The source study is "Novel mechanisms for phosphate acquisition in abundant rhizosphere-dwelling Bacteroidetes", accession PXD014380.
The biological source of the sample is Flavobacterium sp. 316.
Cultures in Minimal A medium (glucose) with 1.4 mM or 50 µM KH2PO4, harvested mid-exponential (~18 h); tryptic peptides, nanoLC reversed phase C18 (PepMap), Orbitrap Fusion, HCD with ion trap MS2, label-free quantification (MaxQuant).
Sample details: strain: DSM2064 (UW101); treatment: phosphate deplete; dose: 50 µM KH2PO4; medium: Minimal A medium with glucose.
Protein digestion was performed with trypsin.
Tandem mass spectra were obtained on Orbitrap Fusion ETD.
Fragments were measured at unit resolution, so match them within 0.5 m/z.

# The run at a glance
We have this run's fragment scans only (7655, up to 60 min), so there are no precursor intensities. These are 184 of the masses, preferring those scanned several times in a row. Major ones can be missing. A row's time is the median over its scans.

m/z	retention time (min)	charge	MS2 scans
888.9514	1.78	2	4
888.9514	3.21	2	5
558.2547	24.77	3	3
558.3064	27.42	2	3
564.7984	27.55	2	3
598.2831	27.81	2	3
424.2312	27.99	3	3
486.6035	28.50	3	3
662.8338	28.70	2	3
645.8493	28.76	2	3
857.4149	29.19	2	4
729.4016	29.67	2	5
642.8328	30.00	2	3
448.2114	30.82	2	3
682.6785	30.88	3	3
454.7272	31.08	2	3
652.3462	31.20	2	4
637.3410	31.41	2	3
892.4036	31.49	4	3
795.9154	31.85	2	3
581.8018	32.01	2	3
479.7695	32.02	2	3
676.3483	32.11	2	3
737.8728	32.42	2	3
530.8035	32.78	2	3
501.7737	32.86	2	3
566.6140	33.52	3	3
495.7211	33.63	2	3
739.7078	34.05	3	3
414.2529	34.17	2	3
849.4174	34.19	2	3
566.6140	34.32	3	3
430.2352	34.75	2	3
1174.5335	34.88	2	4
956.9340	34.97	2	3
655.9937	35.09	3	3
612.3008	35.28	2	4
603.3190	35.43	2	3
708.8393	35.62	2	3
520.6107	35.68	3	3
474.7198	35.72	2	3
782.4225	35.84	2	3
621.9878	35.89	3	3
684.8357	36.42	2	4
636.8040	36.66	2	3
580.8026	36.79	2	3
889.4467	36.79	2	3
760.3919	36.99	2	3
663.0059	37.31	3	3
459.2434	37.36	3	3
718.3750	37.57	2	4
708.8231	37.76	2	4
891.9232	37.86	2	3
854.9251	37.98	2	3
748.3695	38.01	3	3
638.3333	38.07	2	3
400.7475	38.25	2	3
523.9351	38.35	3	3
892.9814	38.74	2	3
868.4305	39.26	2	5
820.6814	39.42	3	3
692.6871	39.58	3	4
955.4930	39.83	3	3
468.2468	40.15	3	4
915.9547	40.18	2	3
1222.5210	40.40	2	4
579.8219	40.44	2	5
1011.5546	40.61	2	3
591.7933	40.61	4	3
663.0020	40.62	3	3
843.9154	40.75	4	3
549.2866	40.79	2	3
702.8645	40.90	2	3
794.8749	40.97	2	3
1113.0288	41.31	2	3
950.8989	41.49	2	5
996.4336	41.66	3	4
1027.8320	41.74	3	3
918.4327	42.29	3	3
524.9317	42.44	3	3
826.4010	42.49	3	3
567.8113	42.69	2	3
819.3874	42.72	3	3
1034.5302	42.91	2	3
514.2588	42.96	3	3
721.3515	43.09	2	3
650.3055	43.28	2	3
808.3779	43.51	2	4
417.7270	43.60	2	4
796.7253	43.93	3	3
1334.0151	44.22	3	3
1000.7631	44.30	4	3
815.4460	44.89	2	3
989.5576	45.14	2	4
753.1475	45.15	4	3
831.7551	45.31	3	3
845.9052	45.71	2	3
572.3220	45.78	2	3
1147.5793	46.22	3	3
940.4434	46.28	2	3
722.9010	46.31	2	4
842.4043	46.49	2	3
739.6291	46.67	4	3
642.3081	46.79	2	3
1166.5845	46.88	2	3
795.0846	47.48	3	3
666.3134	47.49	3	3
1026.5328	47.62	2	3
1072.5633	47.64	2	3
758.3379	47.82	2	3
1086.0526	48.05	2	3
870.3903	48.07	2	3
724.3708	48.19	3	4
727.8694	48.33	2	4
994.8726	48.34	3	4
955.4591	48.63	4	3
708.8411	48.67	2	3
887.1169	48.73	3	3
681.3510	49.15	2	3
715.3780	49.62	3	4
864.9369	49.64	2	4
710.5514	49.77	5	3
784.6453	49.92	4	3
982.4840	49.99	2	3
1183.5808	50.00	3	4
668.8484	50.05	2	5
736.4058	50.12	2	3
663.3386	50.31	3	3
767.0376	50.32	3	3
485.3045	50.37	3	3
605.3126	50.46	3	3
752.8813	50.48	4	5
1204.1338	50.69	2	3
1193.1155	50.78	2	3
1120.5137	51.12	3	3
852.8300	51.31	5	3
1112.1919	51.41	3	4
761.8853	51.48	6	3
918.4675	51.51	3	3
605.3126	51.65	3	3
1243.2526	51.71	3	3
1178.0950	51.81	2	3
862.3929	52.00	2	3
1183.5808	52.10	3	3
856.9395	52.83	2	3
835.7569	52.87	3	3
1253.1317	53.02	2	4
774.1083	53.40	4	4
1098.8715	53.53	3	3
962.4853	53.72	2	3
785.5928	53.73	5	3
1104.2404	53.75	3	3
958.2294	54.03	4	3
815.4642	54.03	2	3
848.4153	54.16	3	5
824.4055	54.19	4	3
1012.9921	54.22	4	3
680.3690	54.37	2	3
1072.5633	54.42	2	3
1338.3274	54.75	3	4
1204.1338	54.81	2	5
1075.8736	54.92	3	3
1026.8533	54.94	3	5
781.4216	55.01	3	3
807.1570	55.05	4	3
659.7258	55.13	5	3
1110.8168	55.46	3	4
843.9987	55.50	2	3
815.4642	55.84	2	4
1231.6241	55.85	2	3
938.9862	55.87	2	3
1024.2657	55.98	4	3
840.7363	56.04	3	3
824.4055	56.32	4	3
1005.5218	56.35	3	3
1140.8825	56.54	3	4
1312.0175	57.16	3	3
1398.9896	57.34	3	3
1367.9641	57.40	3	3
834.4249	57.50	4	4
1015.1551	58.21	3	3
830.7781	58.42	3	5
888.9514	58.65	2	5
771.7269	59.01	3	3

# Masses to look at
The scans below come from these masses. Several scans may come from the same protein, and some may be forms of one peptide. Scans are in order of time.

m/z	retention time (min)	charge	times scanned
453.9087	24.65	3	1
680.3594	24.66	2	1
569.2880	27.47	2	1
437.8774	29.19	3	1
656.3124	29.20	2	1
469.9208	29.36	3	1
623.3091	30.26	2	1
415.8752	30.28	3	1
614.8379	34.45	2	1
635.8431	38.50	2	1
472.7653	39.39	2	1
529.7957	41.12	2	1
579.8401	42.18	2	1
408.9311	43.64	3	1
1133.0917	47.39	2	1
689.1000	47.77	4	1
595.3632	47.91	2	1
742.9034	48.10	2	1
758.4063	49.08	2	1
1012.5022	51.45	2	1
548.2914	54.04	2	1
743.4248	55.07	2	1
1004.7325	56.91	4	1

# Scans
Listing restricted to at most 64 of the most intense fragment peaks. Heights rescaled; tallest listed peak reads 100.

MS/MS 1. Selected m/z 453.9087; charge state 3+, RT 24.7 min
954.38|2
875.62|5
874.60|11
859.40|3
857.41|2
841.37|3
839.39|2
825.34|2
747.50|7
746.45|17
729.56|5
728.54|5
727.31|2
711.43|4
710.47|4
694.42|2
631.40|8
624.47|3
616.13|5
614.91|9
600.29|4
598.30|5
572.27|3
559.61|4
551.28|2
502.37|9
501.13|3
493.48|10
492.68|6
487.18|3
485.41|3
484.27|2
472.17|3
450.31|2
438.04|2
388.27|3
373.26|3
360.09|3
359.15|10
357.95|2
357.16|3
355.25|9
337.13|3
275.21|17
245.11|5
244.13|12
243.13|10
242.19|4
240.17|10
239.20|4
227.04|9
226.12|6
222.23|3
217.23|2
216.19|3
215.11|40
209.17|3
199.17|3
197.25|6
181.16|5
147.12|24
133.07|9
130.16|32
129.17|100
Assigned peaks: y1 (147.12), y3 (388.27), b2 (244.13), y1-H2O (129.17), b2-H2O (226.12), b2-NH3 (227.04), y2-NH3 or y7-H2O+++ (243.13)
Matches:
- ENNEEVSAVKLK [high, 90%]
Protein: Lipoprotein (EH230_01650, A0A437UDH7, Flavobacterium columnare)

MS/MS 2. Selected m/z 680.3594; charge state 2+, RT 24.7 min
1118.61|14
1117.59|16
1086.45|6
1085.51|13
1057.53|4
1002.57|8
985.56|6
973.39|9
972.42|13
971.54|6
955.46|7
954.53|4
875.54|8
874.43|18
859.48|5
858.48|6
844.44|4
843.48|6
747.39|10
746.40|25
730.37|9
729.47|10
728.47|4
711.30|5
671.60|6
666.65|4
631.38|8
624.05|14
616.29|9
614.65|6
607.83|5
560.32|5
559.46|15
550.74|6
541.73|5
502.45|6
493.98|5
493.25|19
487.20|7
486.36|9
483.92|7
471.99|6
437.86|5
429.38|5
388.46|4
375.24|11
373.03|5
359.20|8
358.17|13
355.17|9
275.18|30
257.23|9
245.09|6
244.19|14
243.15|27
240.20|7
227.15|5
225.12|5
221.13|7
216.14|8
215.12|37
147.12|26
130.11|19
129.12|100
Assigned peaks: y1 (147.12), y3 (388.46), y7++ (373.03), y9 (1002.57), b3 (358.17), b5 (616.29), b9 (972.42), y1-H2O (129.12), y2-NH3 (243.15), y9-NH3 (985.56), b2-NH3 (227.15), b9-H2O (954.53), b9-NH3 (955.46), b9 iso1 (973.39)
Matches:
- ENNEEVSAVKLK [high, 95%]
Protein: Lipoprotein (EH230_01650, A0A437UDH7, Flavobacterium columnare)

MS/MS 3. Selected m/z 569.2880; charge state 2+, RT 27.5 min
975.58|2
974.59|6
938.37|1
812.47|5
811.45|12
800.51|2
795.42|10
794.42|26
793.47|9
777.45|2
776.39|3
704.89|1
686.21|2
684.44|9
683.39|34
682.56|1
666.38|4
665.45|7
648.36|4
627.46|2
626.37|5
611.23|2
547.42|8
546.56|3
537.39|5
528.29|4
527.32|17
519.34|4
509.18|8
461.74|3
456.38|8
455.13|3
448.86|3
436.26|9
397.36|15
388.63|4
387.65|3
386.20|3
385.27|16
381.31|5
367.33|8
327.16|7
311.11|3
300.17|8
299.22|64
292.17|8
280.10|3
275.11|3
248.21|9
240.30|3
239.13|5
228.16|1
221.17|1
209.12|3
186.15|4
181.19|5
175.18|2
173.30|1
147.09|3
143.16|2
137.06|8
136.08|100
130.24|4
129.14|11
Assigned peaks: y1 (147.09), y2 (248.21), y3 (385.27), y4 (456.38), y5 (527.32), y6 (626.37), y7 (683.39), y8 (811.45), y9 (974.59), b2 (327.16), b3 (455.13), y1-H2O (129.14), y3-H2O (367.33), y8-H2O (793.47), y8-NH3 (794.42), y8-H2O++ (397.36), a2 (299.22), y3 iso1 (386.20), y5 iso1 (528.29), y6 iso1 (627.46), y7 iso1 (684.44), y8-NH3 iso1 (795.42), y8 iso1 (812.47), y9 iso1 (975.58)
Matches:
- YYQGVAAHTK [very high, 99%]
Protein: TonB-dependent receptor (NU08_0970, A0A444W357, Flavobacterium anhuiense)

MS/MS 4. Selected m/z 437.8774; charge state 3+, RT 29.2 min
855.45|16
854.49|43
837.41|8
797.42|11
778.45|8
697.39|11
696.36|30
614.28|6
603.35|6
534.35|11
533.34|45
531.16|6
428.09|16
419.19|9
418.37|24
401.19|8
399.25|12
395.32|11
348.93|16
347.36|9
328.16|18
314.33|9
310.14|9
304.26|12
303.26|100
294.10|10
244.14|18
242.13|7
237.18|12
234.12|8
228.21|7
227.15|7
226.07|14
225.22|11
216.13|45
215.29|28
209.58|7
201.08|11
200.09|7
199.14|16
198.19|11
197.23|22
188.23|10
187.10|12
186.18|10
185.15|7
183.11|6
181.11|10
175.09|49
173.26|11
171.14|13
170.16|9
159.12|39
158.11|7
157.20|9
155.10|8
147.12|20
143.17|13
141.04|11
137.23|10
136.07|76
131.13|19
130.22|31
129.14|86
Assigned peaks: y1 (175.09), y2 (303.26), y3 (418.37), y3++ (209.58), y4 (533.34), y5 (696.36), y5++ (348.93), y6 (797.42), y6++ (399.25), y7 (854.49), y7++ (428.09), b2 (216.13), y7-NH3 (837.41), b2-NH3 (199.14), b3-NH3 (328.16), imm Y (136.07), y3 iso1 (419.19), y4 iso1 (534.35), y5 iso1 (697.39), y7 iso1 (855.45)
Matches:
- TNEIGTYDDKR [very high, 99%]
Protein: Choice-of-anchor I domain-containing protein (BB050_04236, A0AAC9D669, Flavobacterium anhuiense)

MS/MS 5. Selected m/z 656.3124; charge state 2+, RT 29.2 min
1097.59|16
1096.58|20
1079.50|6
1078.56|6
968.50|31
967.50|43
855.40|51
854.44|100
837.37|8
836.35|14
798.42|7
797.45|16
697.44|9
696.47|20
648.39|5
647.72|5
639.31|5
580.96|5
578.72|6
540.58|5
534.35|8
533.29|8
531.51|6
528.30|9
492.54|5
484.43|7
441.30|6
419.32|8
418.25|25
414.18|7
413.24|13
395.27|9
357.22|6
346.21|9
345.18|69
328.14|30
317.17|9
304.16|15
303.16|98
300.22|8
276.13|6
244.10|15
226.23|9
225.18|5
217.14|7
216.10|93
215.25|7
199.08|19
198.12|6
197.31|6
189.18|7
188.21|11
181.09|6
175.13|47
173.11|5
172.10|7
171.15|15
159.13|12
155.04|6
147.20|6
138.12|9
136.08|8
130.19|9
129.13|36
Same neutral mass as scan 4, in a different charge state and at about the same time. Shared peaks include scan 4's b2, y1, y2, y3, y4, y5, y6 and y7.
Assigned peaks: y1 (175.13), y2 (303.16), y3 (418.25), y4 (533.29), y5 (696.47), y6 (797.45), y7 (854.44), y8 (967.50), y8++ (484.43), y9 (1096.58), b2 (216.10), b3 (345.18), y7-H2O (836.35), y9-H2O (1078.56), y9-NH3 (1079.50), b2-H2O (198.12), b2-NH3 (199.08), b3-NH3 (328.14), b4-NH3 (441.30), a2 (188.21), a3 (317.17), imm Y (136.08), y3 iso1 (419.32), y5 iso1 (697.44), y6 iso1 (798.42), y7 iso1 (855.40), y8 iso1 (968.50), y9 iso1 (1097.59)
Matches:
- TNEIGTYDDKR [very high, 99%]
Protein: Choice-of-anchor I domain-containing protein (BB050_04236, A0AAC9D669, Flavobacterium anhuiense)

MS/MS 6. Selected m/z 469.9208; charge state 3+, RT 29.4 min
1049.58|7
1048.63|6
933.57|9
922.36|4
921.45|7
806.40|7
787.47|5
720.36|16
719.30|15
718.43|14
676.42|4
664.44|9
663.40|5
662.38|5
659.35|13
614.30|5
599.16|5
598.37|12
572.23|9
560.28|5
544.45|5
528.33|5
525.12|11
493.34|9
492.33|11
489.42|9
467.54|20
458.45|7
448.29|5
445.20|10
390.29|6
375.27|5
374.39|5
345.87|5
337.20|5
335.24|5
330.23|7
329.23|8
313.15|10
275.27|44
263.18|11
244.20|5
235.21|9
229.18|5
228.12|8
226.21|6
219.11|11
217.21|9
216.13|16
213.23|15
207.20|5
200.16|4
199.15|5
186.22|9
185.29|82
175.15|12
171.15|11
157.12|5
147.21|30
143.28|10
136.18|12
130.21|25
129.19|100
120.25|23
Assigned peaks: y1 (147.21), y2 (275.27), y3 (390.29), y4 (489.42), y6 (718.43), y8 (933.57), y8++ (467.54), y9 (1048.63), y9++ (525.12), y10++ (598.37), b2 (213.23), b6++ (345.87), y1-H2O (129.19), b5-H2O (544.45), b7-NH3 (787.47), a2 (185.29), imm F (120.25)
Matches:
- IVFDSKNDVDKK [very high, 99%]
Protein: Choice-of-anchor I domain-containing protein (BB050_04236, A0AAC9D669, Flavobacterium anhuiense)

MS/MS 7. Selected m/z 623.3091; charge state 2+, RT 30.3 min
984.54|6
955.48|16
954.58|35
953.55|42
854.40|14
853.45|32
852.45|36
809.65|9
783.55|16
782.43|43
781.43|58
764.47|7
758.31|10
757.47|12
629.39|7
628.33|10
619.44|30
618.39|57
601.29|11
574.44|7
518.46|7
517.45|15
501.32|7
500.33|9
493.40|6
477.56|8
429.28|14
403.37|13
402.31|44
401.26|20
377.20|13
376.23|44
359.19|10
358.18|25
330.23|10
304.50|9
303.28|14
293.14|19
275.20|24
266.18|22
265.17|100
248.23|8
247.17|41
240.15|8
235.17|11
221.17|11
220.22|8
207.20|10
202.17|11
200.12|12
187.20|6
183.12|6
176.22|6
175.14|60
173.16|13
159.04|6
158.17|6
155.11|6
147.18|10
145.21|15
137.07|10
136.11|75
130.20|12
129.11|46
Assigned peaks: y1 (175.14), y2 (303.28), y3 (402.31), y4 (517.45), y5 (618.39), y6 (781.43), y7 (852.45), y8 (953.55), y8++ (477.56), b2 (293.14), b5 (628.33), y1-NH3 (158.17), y4-NH3 (500.33), y6-NH3 (764.47), b2-H2O (275.20), b3-H2O (376.23), a2 (265.17), imm Y (136.11), b3-H2O iso1 (377.20), y3 iso1 (403.37), y4 iso1 (518.46), y5 iso1 (619.44)
Matches:
- EYTAYTDVKR [very high, 99%]
Protein: Choice-of-anchor I domain-containing protein (BB050_04236, A0AAC9D669, Flavobacterium anhuiense)

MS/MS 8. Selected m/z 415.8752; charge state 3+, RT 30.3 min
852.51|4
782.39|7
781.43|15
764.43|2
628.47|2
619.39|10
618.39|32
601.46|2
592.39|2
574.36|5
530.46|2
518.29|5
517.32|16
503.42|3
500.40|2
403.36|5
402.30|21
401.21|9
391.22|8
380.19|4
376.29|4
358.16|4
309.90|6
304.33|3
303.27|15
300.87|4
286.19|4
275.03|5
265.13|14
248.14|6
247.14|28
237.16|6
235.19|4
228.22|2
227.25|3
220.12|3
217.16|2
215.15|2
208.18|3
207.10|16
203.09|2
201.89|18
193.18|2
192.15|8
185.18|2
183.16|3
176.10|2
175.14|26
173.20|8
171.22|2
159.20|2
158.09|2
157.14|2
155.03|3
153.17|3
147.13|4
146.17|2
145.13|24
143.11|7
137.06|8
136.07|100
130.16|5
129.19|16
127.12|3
Same neutral mass as scan 7, in a different charge state and at about the same time. Shared peaks include scan 7's y1, y2, y3, y4, y5, y6 and y7.
Assigned peaks: y1 (175.14), y2 (303.27), y3 (402.30), y3++ (201.89), y4 (517.32), y5 (618.39), y5++ (309.90), y5+++ (207.10), y6 (781.43), y6++ (391.22), y7 (852.51), y1-H2O (157.14), y2-NH3 (286.19), a2 (265.13), imm Y (136.07), y3 iso1 (403.36), y4 iso1 (518.29), y5 iso1 (619.39), y6 iso1 (782.39)
Matches:
- EYTAYTDVKR [very high, 99%]
Protein: Choice-of-anchor I domain-containing protein (BB050_04236, A0AAC9D669, Flavobacterium anhuiense)

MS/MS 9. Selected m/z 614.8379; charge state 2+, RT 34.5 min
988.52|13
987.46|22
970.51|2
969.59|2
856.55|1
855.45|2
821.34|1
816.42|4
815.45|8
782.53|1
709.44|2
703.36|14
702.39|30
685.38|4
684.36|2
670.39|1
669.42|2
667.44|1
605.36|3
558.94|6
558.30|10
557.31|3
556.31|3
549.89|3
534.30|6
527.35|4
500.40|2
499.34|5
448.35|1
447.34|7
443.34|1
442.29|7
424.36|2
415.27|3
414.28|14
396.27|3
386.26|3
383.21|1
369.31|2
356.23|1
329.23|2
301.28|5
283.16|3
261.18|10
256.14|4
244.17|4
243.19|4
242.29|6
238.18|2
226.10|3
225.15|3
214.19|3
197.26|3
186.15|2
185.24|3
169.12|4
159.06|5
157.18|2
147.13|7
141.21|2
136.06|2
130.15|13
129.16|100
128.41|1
Assigned peaks: y1 (147.13), y2 (261.18), y3 (447.34), y4 (534.30), y5 (605.36), y6 (702.39), y7 (815.45), y9 (987.46), y10++ (558.30), b2 (242.29), b4 (414.28), b5 (527.35), y1-H2O (129.16), y2-NH3 (244.17), y6-H2O (684.36), y6-NH3 (685.38), y9-H2O (969.59), b2-NH3 (225.15), b4-H2O (396.27), a2 (214.19), a4 (386.26), a5 (499.34), imm W (159.06), b4 iso1 (415.27), y3 iso1 (448.35), y6 iso1 (703.36), y7 iso1 (816.42), y9 iso1 (988.52)
Matches:
- IKGDLPASWNK [very high, 99%]
Protein: Leucine-rich repeat-containing protein (NU08_4541, A0A444VS38, Flavobacterium anhuiense)

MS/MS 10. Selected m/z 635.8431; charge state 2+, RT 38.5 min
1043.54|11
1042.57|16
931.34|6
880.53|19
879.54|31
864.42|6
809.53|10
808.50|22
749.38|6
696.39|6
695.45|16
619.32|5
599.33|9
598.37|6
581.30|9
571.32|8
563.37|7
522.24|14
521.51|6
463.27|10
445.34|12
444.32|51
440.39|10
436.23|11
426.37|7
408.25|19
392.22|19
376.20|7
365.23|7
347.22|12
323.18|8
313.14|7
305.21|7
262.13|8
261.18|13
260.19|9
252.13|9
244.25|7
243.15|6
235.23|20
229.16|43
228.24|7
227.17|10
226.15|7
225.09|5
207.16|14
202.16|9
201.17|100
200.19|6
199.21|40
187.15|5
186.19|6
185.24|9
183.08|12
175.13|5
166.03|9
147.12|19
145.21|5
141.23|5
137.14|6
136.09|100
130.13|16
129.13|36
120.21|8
Assigned peaks: y1 (147.12), y2 (260.19), y3 (347.22), y4 (444.32), y5 (581.30), y6 (695.45), y7 (808.50), y8 (879.54), y8++ (440.39), y9 (1042.57), b2 (229.16), b3 (392.22), b4 (463.27), y1-H2O (129.13), y2-NH3 (243.15), y4-H2O (426.37), y5-H2O (563.37), a2 (201.17), imm Y (136.09), y4 iso1 (445.34), y6 iso1 (696.39), y7 iso1 (809.53), y8 iso1 (880.53), y9 iso1 (1043.54)
Matches:
- DLYALNHPSLK [very high, 99%]
Protein: Phosphoinositide phospholipase C, Ca2+-dependent (SAMN02927916_4102, A0ABY0M5N5, Flavobacterium anhuiense)

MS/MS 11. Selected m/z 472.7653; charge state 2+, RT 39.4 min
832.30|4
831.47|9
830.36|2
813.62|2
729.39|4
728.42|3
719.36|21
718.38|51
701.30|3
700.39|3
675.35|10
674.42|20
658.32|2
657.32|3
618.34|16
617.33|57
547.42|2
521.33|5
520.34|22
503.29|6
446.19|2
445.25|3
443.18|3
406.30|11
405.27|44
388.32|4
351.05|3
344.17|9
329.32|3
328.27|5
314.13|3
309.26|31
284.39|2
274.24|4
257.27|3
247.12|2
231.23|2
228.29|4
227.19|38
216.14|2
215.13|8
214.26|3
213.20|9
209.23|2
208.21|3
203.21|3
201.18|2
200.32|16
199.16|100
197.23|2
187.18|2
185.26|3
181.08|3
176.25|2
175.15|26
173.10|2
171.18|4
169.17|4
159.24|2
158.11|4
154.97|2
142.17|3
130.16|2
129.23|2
Assigned peaks: y1 (175.15), y2 (274.24), y3 (405.27), y4 (520.34), y5 (617.33), y5++ (309.26), y6 (718.38), y7 (831.47), b2 (227.19), b3 (328.27), y1-NH3 (158.11), y2-NH3 (257.27), y3-NH3 (388.32), y4-NH3 (503.29), y6-H2O (700.39), a2 (199.16), y3 iso1 (406.30), y4 iso1 (521.33), y5 iso1 (618.34), y6 iso1 (719.36), y7 iso1 (832.30)
Matches:
- LITPDMVR [very high, 99%]
Protein: Phosphoinositide phospholipase C, Ca2+-dependent (SAMN02927916_4102, A0ABY0M5N5, Flavobacterium anhuiense)

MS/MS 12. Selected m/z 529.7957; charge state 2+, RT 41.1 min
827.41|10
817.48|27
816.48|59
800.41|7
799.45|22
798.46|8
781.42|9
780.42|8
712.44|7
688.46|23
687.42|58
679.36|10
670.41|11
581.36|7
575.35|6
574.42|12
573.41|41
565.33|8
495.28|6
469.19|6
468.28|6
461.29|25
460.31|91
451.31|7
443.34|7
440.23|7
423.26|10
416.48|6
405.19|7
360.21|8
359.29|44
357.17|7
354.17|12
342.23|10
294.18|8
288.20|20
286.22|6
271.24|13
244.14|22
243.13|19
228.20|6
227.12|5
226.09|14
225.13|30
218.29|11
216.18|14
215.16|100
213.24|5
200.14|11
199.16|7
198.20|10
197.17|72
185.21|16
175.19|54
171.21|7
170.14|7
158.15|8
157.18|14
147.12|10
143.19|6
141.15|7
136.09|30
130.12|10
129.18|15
Assigned peaks: y1 (175.19), y2 (288.20), y3 (359.29), y4 (460.31), y5 (573.41), y6 (687.42), y7 (816.48), b2 (243.13), y1-H2O (157.18), y2-NH3 (271.24), y3-NH3 (342.23), y4-NH3 (443.34), y6-NH3 (670.41), y7-H2O (798.46), y7-NH3 (799.45), b2-H2O (225.13), b3-H2O (354.17), b4-H2O (468.28), b4-NH3 (469.19), b5-H2O (581.36), a2 (215.16), y3 iso1 (360.21), y4 iso1 (461.29), y5 iso1 (574.42), y6 iso1 (688.46), y7-NH3 iso1 (800.41), y7 iso1 (817.48)
Matches:
- ELENLTALR [very high, 99%]
Protein: Leucine-rich repeat-containing protein (NU08_4541, A0A444VS38, Flavobacterium anhuiense)

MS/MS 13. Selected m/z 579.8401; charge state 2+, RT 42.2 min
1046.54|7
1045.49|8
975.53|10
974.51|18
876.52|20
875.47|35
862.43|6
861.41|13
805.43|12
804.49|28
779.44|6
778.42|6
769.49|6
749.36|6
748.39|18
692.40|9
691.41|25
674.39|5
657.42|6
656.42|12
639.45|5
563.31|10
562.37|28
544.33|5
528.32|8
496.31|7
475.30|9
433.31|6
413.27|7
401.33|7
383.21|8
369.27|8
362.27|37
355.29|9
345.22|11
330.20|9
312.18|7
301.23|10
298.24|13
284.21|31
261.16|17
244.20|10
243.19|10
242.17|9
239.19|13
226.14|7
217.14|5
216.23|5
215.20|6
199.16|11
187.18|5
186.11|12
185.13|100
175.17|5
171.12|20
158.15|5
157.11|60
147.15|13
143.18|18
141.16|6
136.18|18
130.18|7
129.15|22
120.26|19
Assigned peaks: none
Matches: no confident match

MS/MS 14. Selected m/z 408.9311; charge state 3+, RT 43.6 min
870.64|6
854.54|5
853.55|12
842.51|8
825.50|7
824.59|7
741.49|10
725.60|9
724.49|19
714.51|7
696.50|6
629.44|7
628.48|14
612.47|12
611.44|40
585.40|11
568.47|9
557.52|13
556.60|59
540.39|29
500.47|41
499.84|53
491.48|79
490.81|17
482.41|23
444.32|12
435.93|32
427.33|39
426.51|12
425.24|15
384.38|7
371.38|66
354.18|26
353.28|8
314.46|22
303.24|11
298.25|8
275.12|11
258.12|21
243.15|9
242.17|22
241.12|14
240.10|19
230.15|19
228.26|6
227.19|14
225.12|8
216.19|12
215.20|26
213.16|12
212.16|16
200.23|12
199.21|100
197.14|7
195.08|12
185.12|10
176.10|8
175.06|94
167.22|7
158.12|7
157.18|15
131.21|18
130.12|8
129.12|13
Assigned peaks: y1 (175.06), y3 (444.32), y5 (628.48), y6 (741.49), y6++ (371.38), y7 (870.64), y7++ (435.93), y8++ (499.84), y9++ (556.60), b2 (227.19), y4-NH3 (540.39), a2 (199.21), y5 iso1 (629.44)
Matches:
- LLQELAILRR [very high, 99%]
Protein: S-adenosylmethionine synthase (metK, A0A444W366, Flavobacterium anhuiense)

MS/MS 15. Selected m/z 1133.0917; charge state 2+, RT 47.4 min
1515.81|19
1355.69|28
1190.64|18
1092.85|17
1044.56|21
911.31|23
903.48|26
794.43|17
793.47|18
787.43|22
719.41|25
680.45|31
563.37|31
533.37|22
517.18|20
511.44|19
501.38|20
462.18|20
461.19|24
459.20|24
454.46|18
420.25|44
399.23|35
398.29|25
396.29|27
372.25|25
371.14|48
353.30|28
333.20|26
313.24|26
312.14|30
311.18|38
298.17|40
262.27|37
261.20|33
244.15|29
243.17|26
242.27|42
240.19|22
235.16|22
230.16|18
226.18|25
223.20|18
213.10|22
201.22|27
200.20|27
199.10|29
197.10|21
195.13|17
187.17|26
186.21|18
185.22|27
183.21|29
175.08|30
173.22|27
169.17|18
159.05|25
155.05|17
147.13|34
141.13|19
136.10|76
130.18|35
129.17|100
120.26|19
Assigned peaks: y1 (147.13), y2 (262.27), y3 (333.20), y4 (420.25), y5 (533.37), y6 (680.45), y7 (793.47), b2 (242.27), b3 (371.14), y1-H2O (129.17), y2-H2O (244.15), b3-H2O (353.30), imm F (120.26), imm Y (136.10)
Matches:
- LKELQANNPDVSYLFISADK [very high, 99%]
Protein: Alkyl hydroperoxide reductase/ Thiol specific antioxidant/ Mal allergen (NU08_4459, A0A444VSB7, Flavobacterium anhuiense)

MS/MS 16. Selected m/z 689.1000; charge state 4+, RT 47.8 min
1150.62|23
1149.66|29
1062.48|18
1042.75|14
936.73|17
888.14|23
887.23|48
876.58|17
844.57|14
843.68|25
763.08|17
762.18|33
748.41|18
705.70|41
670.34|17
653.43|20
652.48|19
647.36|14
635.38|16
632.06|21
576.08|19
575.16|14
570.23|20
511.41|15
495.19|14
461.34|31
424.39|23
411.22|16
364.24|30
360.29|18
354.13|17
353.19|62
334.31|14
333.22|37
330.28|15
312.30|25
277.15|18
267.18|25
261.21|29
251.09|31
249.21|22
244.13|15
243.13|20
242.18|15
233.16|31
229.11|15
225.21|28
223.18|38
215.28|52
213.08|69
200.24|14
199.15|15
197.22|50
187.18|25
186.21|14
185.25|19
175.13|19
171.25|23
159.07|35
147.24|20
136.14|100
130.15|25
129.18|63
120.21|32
Assigned peaks: y1 (147.24), y2 (333.22), y3 (461.34), y5 (647.36), y6 (748.41), y7 (876.58), y9 (1062.48), y10 (1149.66), y11++ (632.06), y12++ (705.70), y13++ (762.18), y14++ (843.68), y15++ (887.23), y16++ (936.73), y18++ (1042.75), b2 (243.13), b6 (670.34), y1-H2O (129.18), b2-H2O (225.21), b3-H2O (353.19), a2 (215.28), imm F (120.21), imm Y (136.14), imm W (159.07), b3-H2O iso1 (354.13), y10 iso1 (1150.62)
Matches:
- ELQANNPDVSYLFISADKTADKWK [very high, 99%]
Protein: Alkyl hydroperoxide reductase/ Thiol specific antioxidant/ Mal allergen (NU08_4459, A0A444VSB7, Flavobacterium anhuiense)

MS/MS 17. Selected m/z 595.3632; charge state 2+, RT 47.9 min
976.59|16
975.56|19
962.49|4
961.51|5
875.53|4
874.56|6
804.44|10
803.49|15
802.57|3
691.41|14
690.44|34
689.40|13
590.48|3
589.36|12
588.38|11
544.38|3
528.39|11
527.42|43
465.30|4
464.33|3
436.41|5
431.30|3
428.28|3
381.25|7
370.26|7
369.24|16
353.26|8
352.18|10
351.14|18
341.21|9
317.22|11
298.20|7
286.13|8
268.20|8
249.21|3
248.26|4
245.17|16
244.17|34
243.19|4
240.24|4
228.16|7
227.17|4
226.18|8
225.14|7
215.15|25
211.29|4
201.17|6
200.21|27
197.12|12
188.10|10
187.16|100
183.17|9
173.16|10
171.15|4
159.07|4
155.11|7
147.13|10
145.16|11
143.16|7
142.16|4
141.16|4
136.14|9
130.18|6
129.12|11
Assigned peaks: y1 (147.13), y3 (317.22), y5 (527.42), y6 (690.44), y7 (803.49), y8 (874.56), y9 (975.56), b2 (215.15), y1-H2O (129.12), y2-NH3 (243.19), b2-H2O (197.12), b3-H2O (298.20), b4-H2O (369.24), a2 (187.16), imm Y (136.14), y5 iso1 (528.39), y6 iso1 (691.41), y7 iso1 (804.44), y8 iso1 (875.53)
Matches:
- TITAIYPLGLK [very high, 99%]
Protein: Choice-of-anchor I domain-containing protein (BB050_04236, A0AAC9D669, Flavobacterium anhuiense)

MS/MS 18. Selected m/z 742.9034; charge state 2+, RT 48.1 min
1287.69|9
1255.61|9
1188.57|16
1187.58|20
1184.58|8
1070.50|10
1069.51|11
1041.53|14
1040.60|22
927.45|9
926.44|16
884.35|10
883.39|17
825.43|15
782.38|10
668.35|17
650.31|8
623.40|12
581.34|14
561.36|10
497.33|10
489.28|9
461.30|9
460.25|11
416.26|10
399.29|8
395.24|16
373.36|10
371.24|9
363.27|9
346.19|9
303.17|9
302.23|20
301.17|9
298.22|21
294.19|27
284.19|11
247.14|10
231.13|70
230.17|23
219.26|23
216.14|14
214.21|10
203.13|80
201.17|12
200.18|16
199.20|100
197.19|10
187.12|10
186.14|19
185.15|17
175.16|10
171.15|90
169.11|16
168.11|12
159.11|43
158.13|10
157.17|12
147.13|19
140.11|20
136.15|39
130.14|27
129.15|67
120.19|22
Assigned peaks: y1 (147.13), y3 (373.36), y4 (460.25), y5 (623.40), y7 (825.43), y8 (926.44), y9 (1040.60), y10 (1187.58), b2 (199.20), b3 (298.22), y1-H2O (129.15), a2 (171.15), imm F (120.19), imm Y (136.15), y8 iso1 (927.45), y9 iso1 (1041.53), y10 iso1 (1188.57)
Matches:
- VVVFNTSDYSLIK [very high, 99%]
Protein: a variant or close relative of Choice-of-anchor I domain-containing protein (BB050_04236, A0AAC9D669, Flavobacterium anhuiense)

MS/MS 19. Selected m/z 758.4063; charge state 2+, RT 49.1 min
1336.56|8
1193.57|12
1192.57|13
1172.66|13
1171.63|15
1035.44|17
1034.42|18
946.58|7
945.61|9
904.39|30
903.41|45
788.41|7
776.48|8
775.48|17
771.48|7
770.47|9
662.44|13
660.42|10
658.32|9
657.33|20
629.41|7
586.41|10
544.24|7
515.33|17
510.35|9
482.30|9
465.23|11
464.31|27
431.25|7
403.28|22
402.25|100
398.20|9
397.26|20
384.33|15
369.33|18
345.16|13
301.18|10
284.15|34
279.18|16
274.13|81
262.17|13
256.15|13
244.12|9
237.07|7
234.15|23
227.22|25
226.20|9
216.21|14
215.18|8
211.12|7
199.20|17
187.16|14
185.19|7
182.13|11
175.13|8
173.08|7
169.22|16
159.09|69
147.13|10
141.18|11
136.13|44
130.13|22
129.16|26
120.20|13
Assigned peaks: y1 (147.13), y2 (234.15), y4 (402.25), y5 (515.33), y6 (662.44), y7 (775.48), y9 (945.61), y11 (1171.63), y11++ (586.41), b2 (159.09), b3 (274.13), b4 (345.16), y1-H2O (129.16), y2-H2O (216.21), y4-H2O (384.33), b2-H2O (141.18), b3-H2O (256.15), imm F (120.20), y4 iso1 (403.28), y7 iso1 (776.48), y9 iso1 (946.58), y11 iso1 (1172.66)
Matches:
- TGDAPEGILFIPASK [very high, 99%]
Protein: Choice-of-anchor I domain-containing protein (BB050_04236, A0AAC9D669, Flavobacterium anhuiense)

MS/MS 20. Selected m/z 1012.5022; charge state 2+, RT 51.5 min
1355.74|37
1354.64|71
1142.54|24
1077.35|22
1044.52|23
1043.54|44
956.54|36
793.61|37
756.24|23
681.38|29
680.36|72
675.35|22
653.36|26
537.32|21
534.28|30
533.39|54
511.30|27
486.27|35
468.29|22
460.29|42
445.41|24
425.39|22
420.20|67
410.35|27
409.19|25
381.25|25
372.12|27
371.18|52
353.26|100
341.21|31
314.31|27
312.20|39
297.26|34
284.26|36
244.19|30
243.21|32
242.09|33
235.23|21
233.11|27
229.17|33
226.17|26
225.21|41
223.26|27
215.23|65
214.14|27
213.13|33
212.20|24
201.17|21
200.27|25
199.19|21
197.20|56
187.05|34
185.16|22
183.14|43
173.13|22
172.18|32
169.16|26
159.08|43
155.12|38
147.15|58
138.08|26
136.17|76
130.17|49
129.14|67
Against scan 15, the neutral mass is about 241.18 Da lighter. Shared peaks include scan 15's y1, y4, y5, y6 and y7.
Assigned peaks: y1 (147.15), y4 (420.20), y5 (533.39), y6 (680.36), y7 (793.61), y8 (956.54), y9 (1043.54), y10 (1142.54), y12 (1354.64), b3 (371.18), y1-H2O (129.14), b2-H2O (225.21), b3-H2O (353.26), b6-NH3 (653.36), a2 (215.23), imm Y (136.17), y6 iso1 (681.38), y9 iso1 (1044.52), y12 iso1 (1355.74)
Matches:
- ELQANNPDVSYLFISADK [very high, 99%]
Protein: Alkyl hydroperoxide reductase/ Thiol specific antioxidant/ Mal allergen (NU08_4459, A0A444VSB7, Flavobacterium anhuiense)

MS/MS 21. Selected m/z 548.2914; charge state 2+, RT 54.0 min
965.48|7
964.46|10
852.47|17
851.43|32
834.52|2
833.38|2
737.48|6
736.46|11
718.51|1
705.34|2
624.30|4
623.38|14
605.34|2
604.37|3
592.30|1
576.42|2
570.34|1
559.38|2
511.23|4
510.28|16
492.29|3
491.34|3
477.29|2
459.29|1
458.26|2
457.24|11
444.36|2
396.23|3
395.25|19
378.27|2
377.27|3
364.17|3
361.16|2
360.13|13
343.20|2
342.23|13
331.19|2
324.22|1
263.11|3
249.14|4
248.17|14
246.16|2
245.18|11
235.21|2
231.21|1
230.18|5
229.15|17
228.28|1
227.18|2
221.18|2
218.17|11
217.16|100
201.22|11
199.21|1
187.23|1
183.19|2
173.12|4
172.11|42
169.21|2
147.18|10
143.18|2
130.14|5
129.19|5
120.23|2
Assigned peaks: y1 (147.18), y2 (248.17), y3 (395.25), y4 (510.28), y5 (623.38), y6 (736.46), y7 (851.43), y8 (964.46), b2 (245.18), b3 (360.13), y1-H2O (129.19), y3-H2O (377.27), y7-NH3 (834.52), b2-H2O (227.18), b3-H2O (342.23), a2 (217.16), imm F (120.23), b3 iso1 (361.16), y3 iso1 (396.23), y4 iso1 (511.23), y5 iso1 (624.30), y6 iso1 (737.48), y7 iso1 (852.47), y8 iso1 (965.48)
Matches:
- MLDLLDFTK [high, 85%]
- MIDLLDFTK [very low, 10%]
Protein: Muramoyltetrapeptide carboxypeptidase (SAMN02927916_0719, A0ABY0LB46, Flavobacterium anhuiense)

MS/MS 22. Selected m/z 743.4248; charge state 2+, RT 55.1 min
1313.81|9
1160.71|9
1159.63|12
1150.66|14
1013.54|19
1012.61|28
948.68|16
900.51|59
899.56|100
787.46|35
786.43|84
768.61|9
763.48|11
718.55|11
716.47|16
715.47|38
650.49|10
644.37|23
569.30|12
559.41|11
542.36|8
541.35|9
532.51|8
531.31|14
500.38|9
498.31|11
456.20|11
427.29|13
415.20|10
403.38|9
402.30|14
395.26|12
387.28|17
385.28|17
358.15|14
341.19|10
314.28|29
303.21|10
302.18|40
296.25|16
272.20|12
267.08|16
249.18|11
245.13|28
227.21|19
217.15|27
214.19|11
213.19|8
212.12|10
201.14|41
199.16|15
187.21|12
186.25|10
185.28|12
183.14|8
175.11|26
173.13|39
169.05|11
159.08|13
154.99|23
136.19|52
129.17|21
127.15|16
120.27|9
Assigned peaks: y1 (175.11), y3 (402.30), y4 (531.31), y5 (644.37), y6 (715.47), y7 (786.43), y8 (899.56), y9 (1012.61), y10 (1159.63), y12 (1313.81), b2 (173.13), b2-H2O (154.99), b3-H2O (212.12), b5-H2O (456.20), b6-H2O (569.30), a6 (559.41), y6 iso1 (716.47), y7 iso1 (787.46), y8 iso1 (900.51), y9 iso1 (1013.54), y10 iso1 (1160.71)
Matches:
- ATGPFILAAIELNR [very high, 99%]
Protein: Unsaturated rhamnogalacturonyl hydrolase YteR (yteR_2, A0AAC9GJF1, Flavobacterium anhuiense)

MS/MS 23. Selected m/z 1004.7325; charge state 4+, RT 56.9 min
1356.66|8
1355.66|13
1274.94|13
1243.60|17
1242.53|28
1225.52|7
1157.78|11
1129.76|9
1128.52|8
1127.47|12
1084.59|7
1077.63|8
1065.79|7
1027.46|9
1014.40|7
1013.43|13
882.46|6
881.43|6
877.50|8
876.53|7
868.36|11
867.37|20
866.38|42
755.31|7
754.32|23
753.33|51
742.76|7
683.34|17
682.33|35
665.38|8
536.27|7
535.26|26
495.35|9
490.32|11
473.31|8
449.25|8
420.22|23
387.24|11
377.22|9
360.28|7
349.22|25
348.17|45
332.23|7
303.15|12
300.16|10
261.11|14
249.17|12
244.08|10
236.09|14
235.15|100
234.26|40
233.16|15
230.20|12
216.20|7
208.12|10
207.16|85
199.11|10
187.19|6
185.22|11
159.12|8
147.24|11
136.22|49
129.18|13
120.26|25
Assigned peaks: y1 (147.24), y2 (234.26), y3 (349.22), y4 (420.22), y5 (535.26), y6 (682.33), y7 (753.33), y7++ (377.22), y8 (866.38), y9 (1013.43), y10 (1127.47), y11 (1242.53), y12 (1355.66), b2 (235.15), b3 (348.17), b4 (495.35), b24++ (1274.94), y1-H2O (129.18), y2-H2O (216.20), y3-NH3 (332.23), y11-NH3 (1225.52), b8-H2O (881.43), a2 (207.16), imm Y (136.22), y5 iso1 (536.27), y7 iso1 (754.32), y8 iso1 (867.37), y9 iso1 (1014.40), y10 iso1 (1128.52), y12 iso1 (1356.66)
Matches:
- AYLFTSESVSEGHPDKVADQISDALIDNFLAFDADSK [very high, 99%]
Protein: S-adenosylmethionine synthase (metK, A0A444W366, Flavobacterium anhuiense)

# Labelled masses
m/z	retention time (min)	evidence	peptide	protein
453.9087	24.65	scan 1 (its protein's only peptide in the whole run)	ENNEEVSAVKLK	Lipoprotein (A0A437UDH7) (rests on one peptide)
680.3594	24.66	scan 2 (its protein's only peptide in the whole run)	ENNEEVSAVKLK	Lipoprotein (A0A437UDH7) (rests on one peptide)
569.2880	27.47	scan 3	YYQGVAAHTK	TonB-dependent receptor (A0A444W357)
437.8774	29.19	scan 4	TNEIGTYDDKR	Choice-of-anchor I domain-containing protein (A0AAC9D669)
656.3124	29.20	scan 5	TNEIGTYDDKR	Choice-of-anchor I domain-containing protein (A0AAC9D669)
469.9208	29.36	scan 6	IVFDSKNDVDKK	Choice-of-anchor I domain-containing protein (A0AAC9D669)
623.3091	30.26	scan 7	EYTAYTDVKR	Choice-of-anchor I domain-containing protein (A0AAC9D669)
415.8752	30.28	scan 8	EYTAYTDVKR	Choice-of-anchor I domain-containing protein (A0AAC9D669)
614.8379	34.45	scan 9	IKGDLPASWNK	Leucine-rich repeat-containing protein (A0A444VS38)
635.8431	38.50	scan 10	DLYALNHPSLK	Phosphoinositide phospholipase C, Ca2+-dependent (A0ABY0M5N5)
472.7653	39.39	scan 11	LITPDMVR	Phosphoinositide phospholipase C, Ca2+-dependent (A0ABY0M5N5)
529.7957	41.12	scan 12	ELENLTALR	Leucine-rich repeat-containing protein (A0A444VS38)
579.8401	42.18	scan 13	unlabelled	-
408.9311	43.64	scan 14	LLQELAILRR	metK
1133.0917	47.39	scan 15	LKELQANNPDVSYLFISADK	Alkyl hydroperoxide reductase/ Thiol specific antioxidant/ Mal allergen (A0A444VSB7)
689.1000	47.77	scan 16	ELQANNPDVSYLFISADKTADKWK	Alkyl hydroperoxide reductase/ Thiol specific antioxidant/ Mal allergen (A0A444VSB7)
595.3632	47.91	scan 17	TITAIYPLGLK	Choice-of-anchor I domain-containing protein (A0AAC9D669)
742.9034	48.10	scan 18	VVVFNTSDYSLIK	a variant or close relative of Choice-of-anchor I domain-containing protein (A0AAC9D669)
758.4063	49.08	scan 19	TGDAPEGILFIPASK	Choice-of-anchor I domain-containing protein (A0AAC9D669)
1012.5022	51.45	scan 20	ELQANNPDVSYLFISADK	Alkyl hydroperoxide reductase/ Thiol specific antioxidant/ Mal allergen (A0A444VSB7)
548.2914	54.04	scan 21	MLDLLDFTK	Muramoyltetrapeptide carboxypeptidase (A0ABY0LB46)
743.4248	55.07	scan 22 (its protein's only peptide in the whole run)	ATGPFILAAIELNR	Unsaturated rhamnogalacturonyl hydrolase YteR (A0AAC9GJF1) (rests on one peptide)
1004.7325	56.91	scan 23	AYLFTSESVSEGHPDKVADQISDALIDNFLAFDADSK	metK

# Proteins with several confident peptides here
- Scans 4, 5, 6, 7, 8, 17, 18 and 19: 6 peptides of Choice-of-anchor I domain-containing protein (BB050_04236, A0AAC9D669, Flavobacterium anhuiense) or of its close relatives.
- Scans 9 and 12: 2 peptides of Leucine-rich repeat-containing protein (NU08_4541, A0A444VS38, Flavobacterium anhuiense). These scans cover residues 191-199 and 1092-1102 of its 2323 residues.
- Scans 10 and 11: 2 peptides of Phosphoinositide phospholipase C, Ca2+-dependent (SAMN02927916_4102, A0ABY0M5N5, Flavobacterium anhuiense). These scans cover residues 199-206 and 243-253 of its 354 residues.
- Scans 14 and 23: 2 peptides of S-adenosylmethionine synthase (metK, A0A444W366, Flavobacterium anhuiense). These scans cover residues 2-38 and 144-153 of its 416 residues.
- Scans 15, 16 and 20: 3 peptides of Alkyl hydroperoxide reductase/ Thiol specific antioxidant/ Mal allergen (NU08_4459, A0A444VSB7, Flavobacterium anhuiense). These scans cover residues 74-99 of its 165 residues.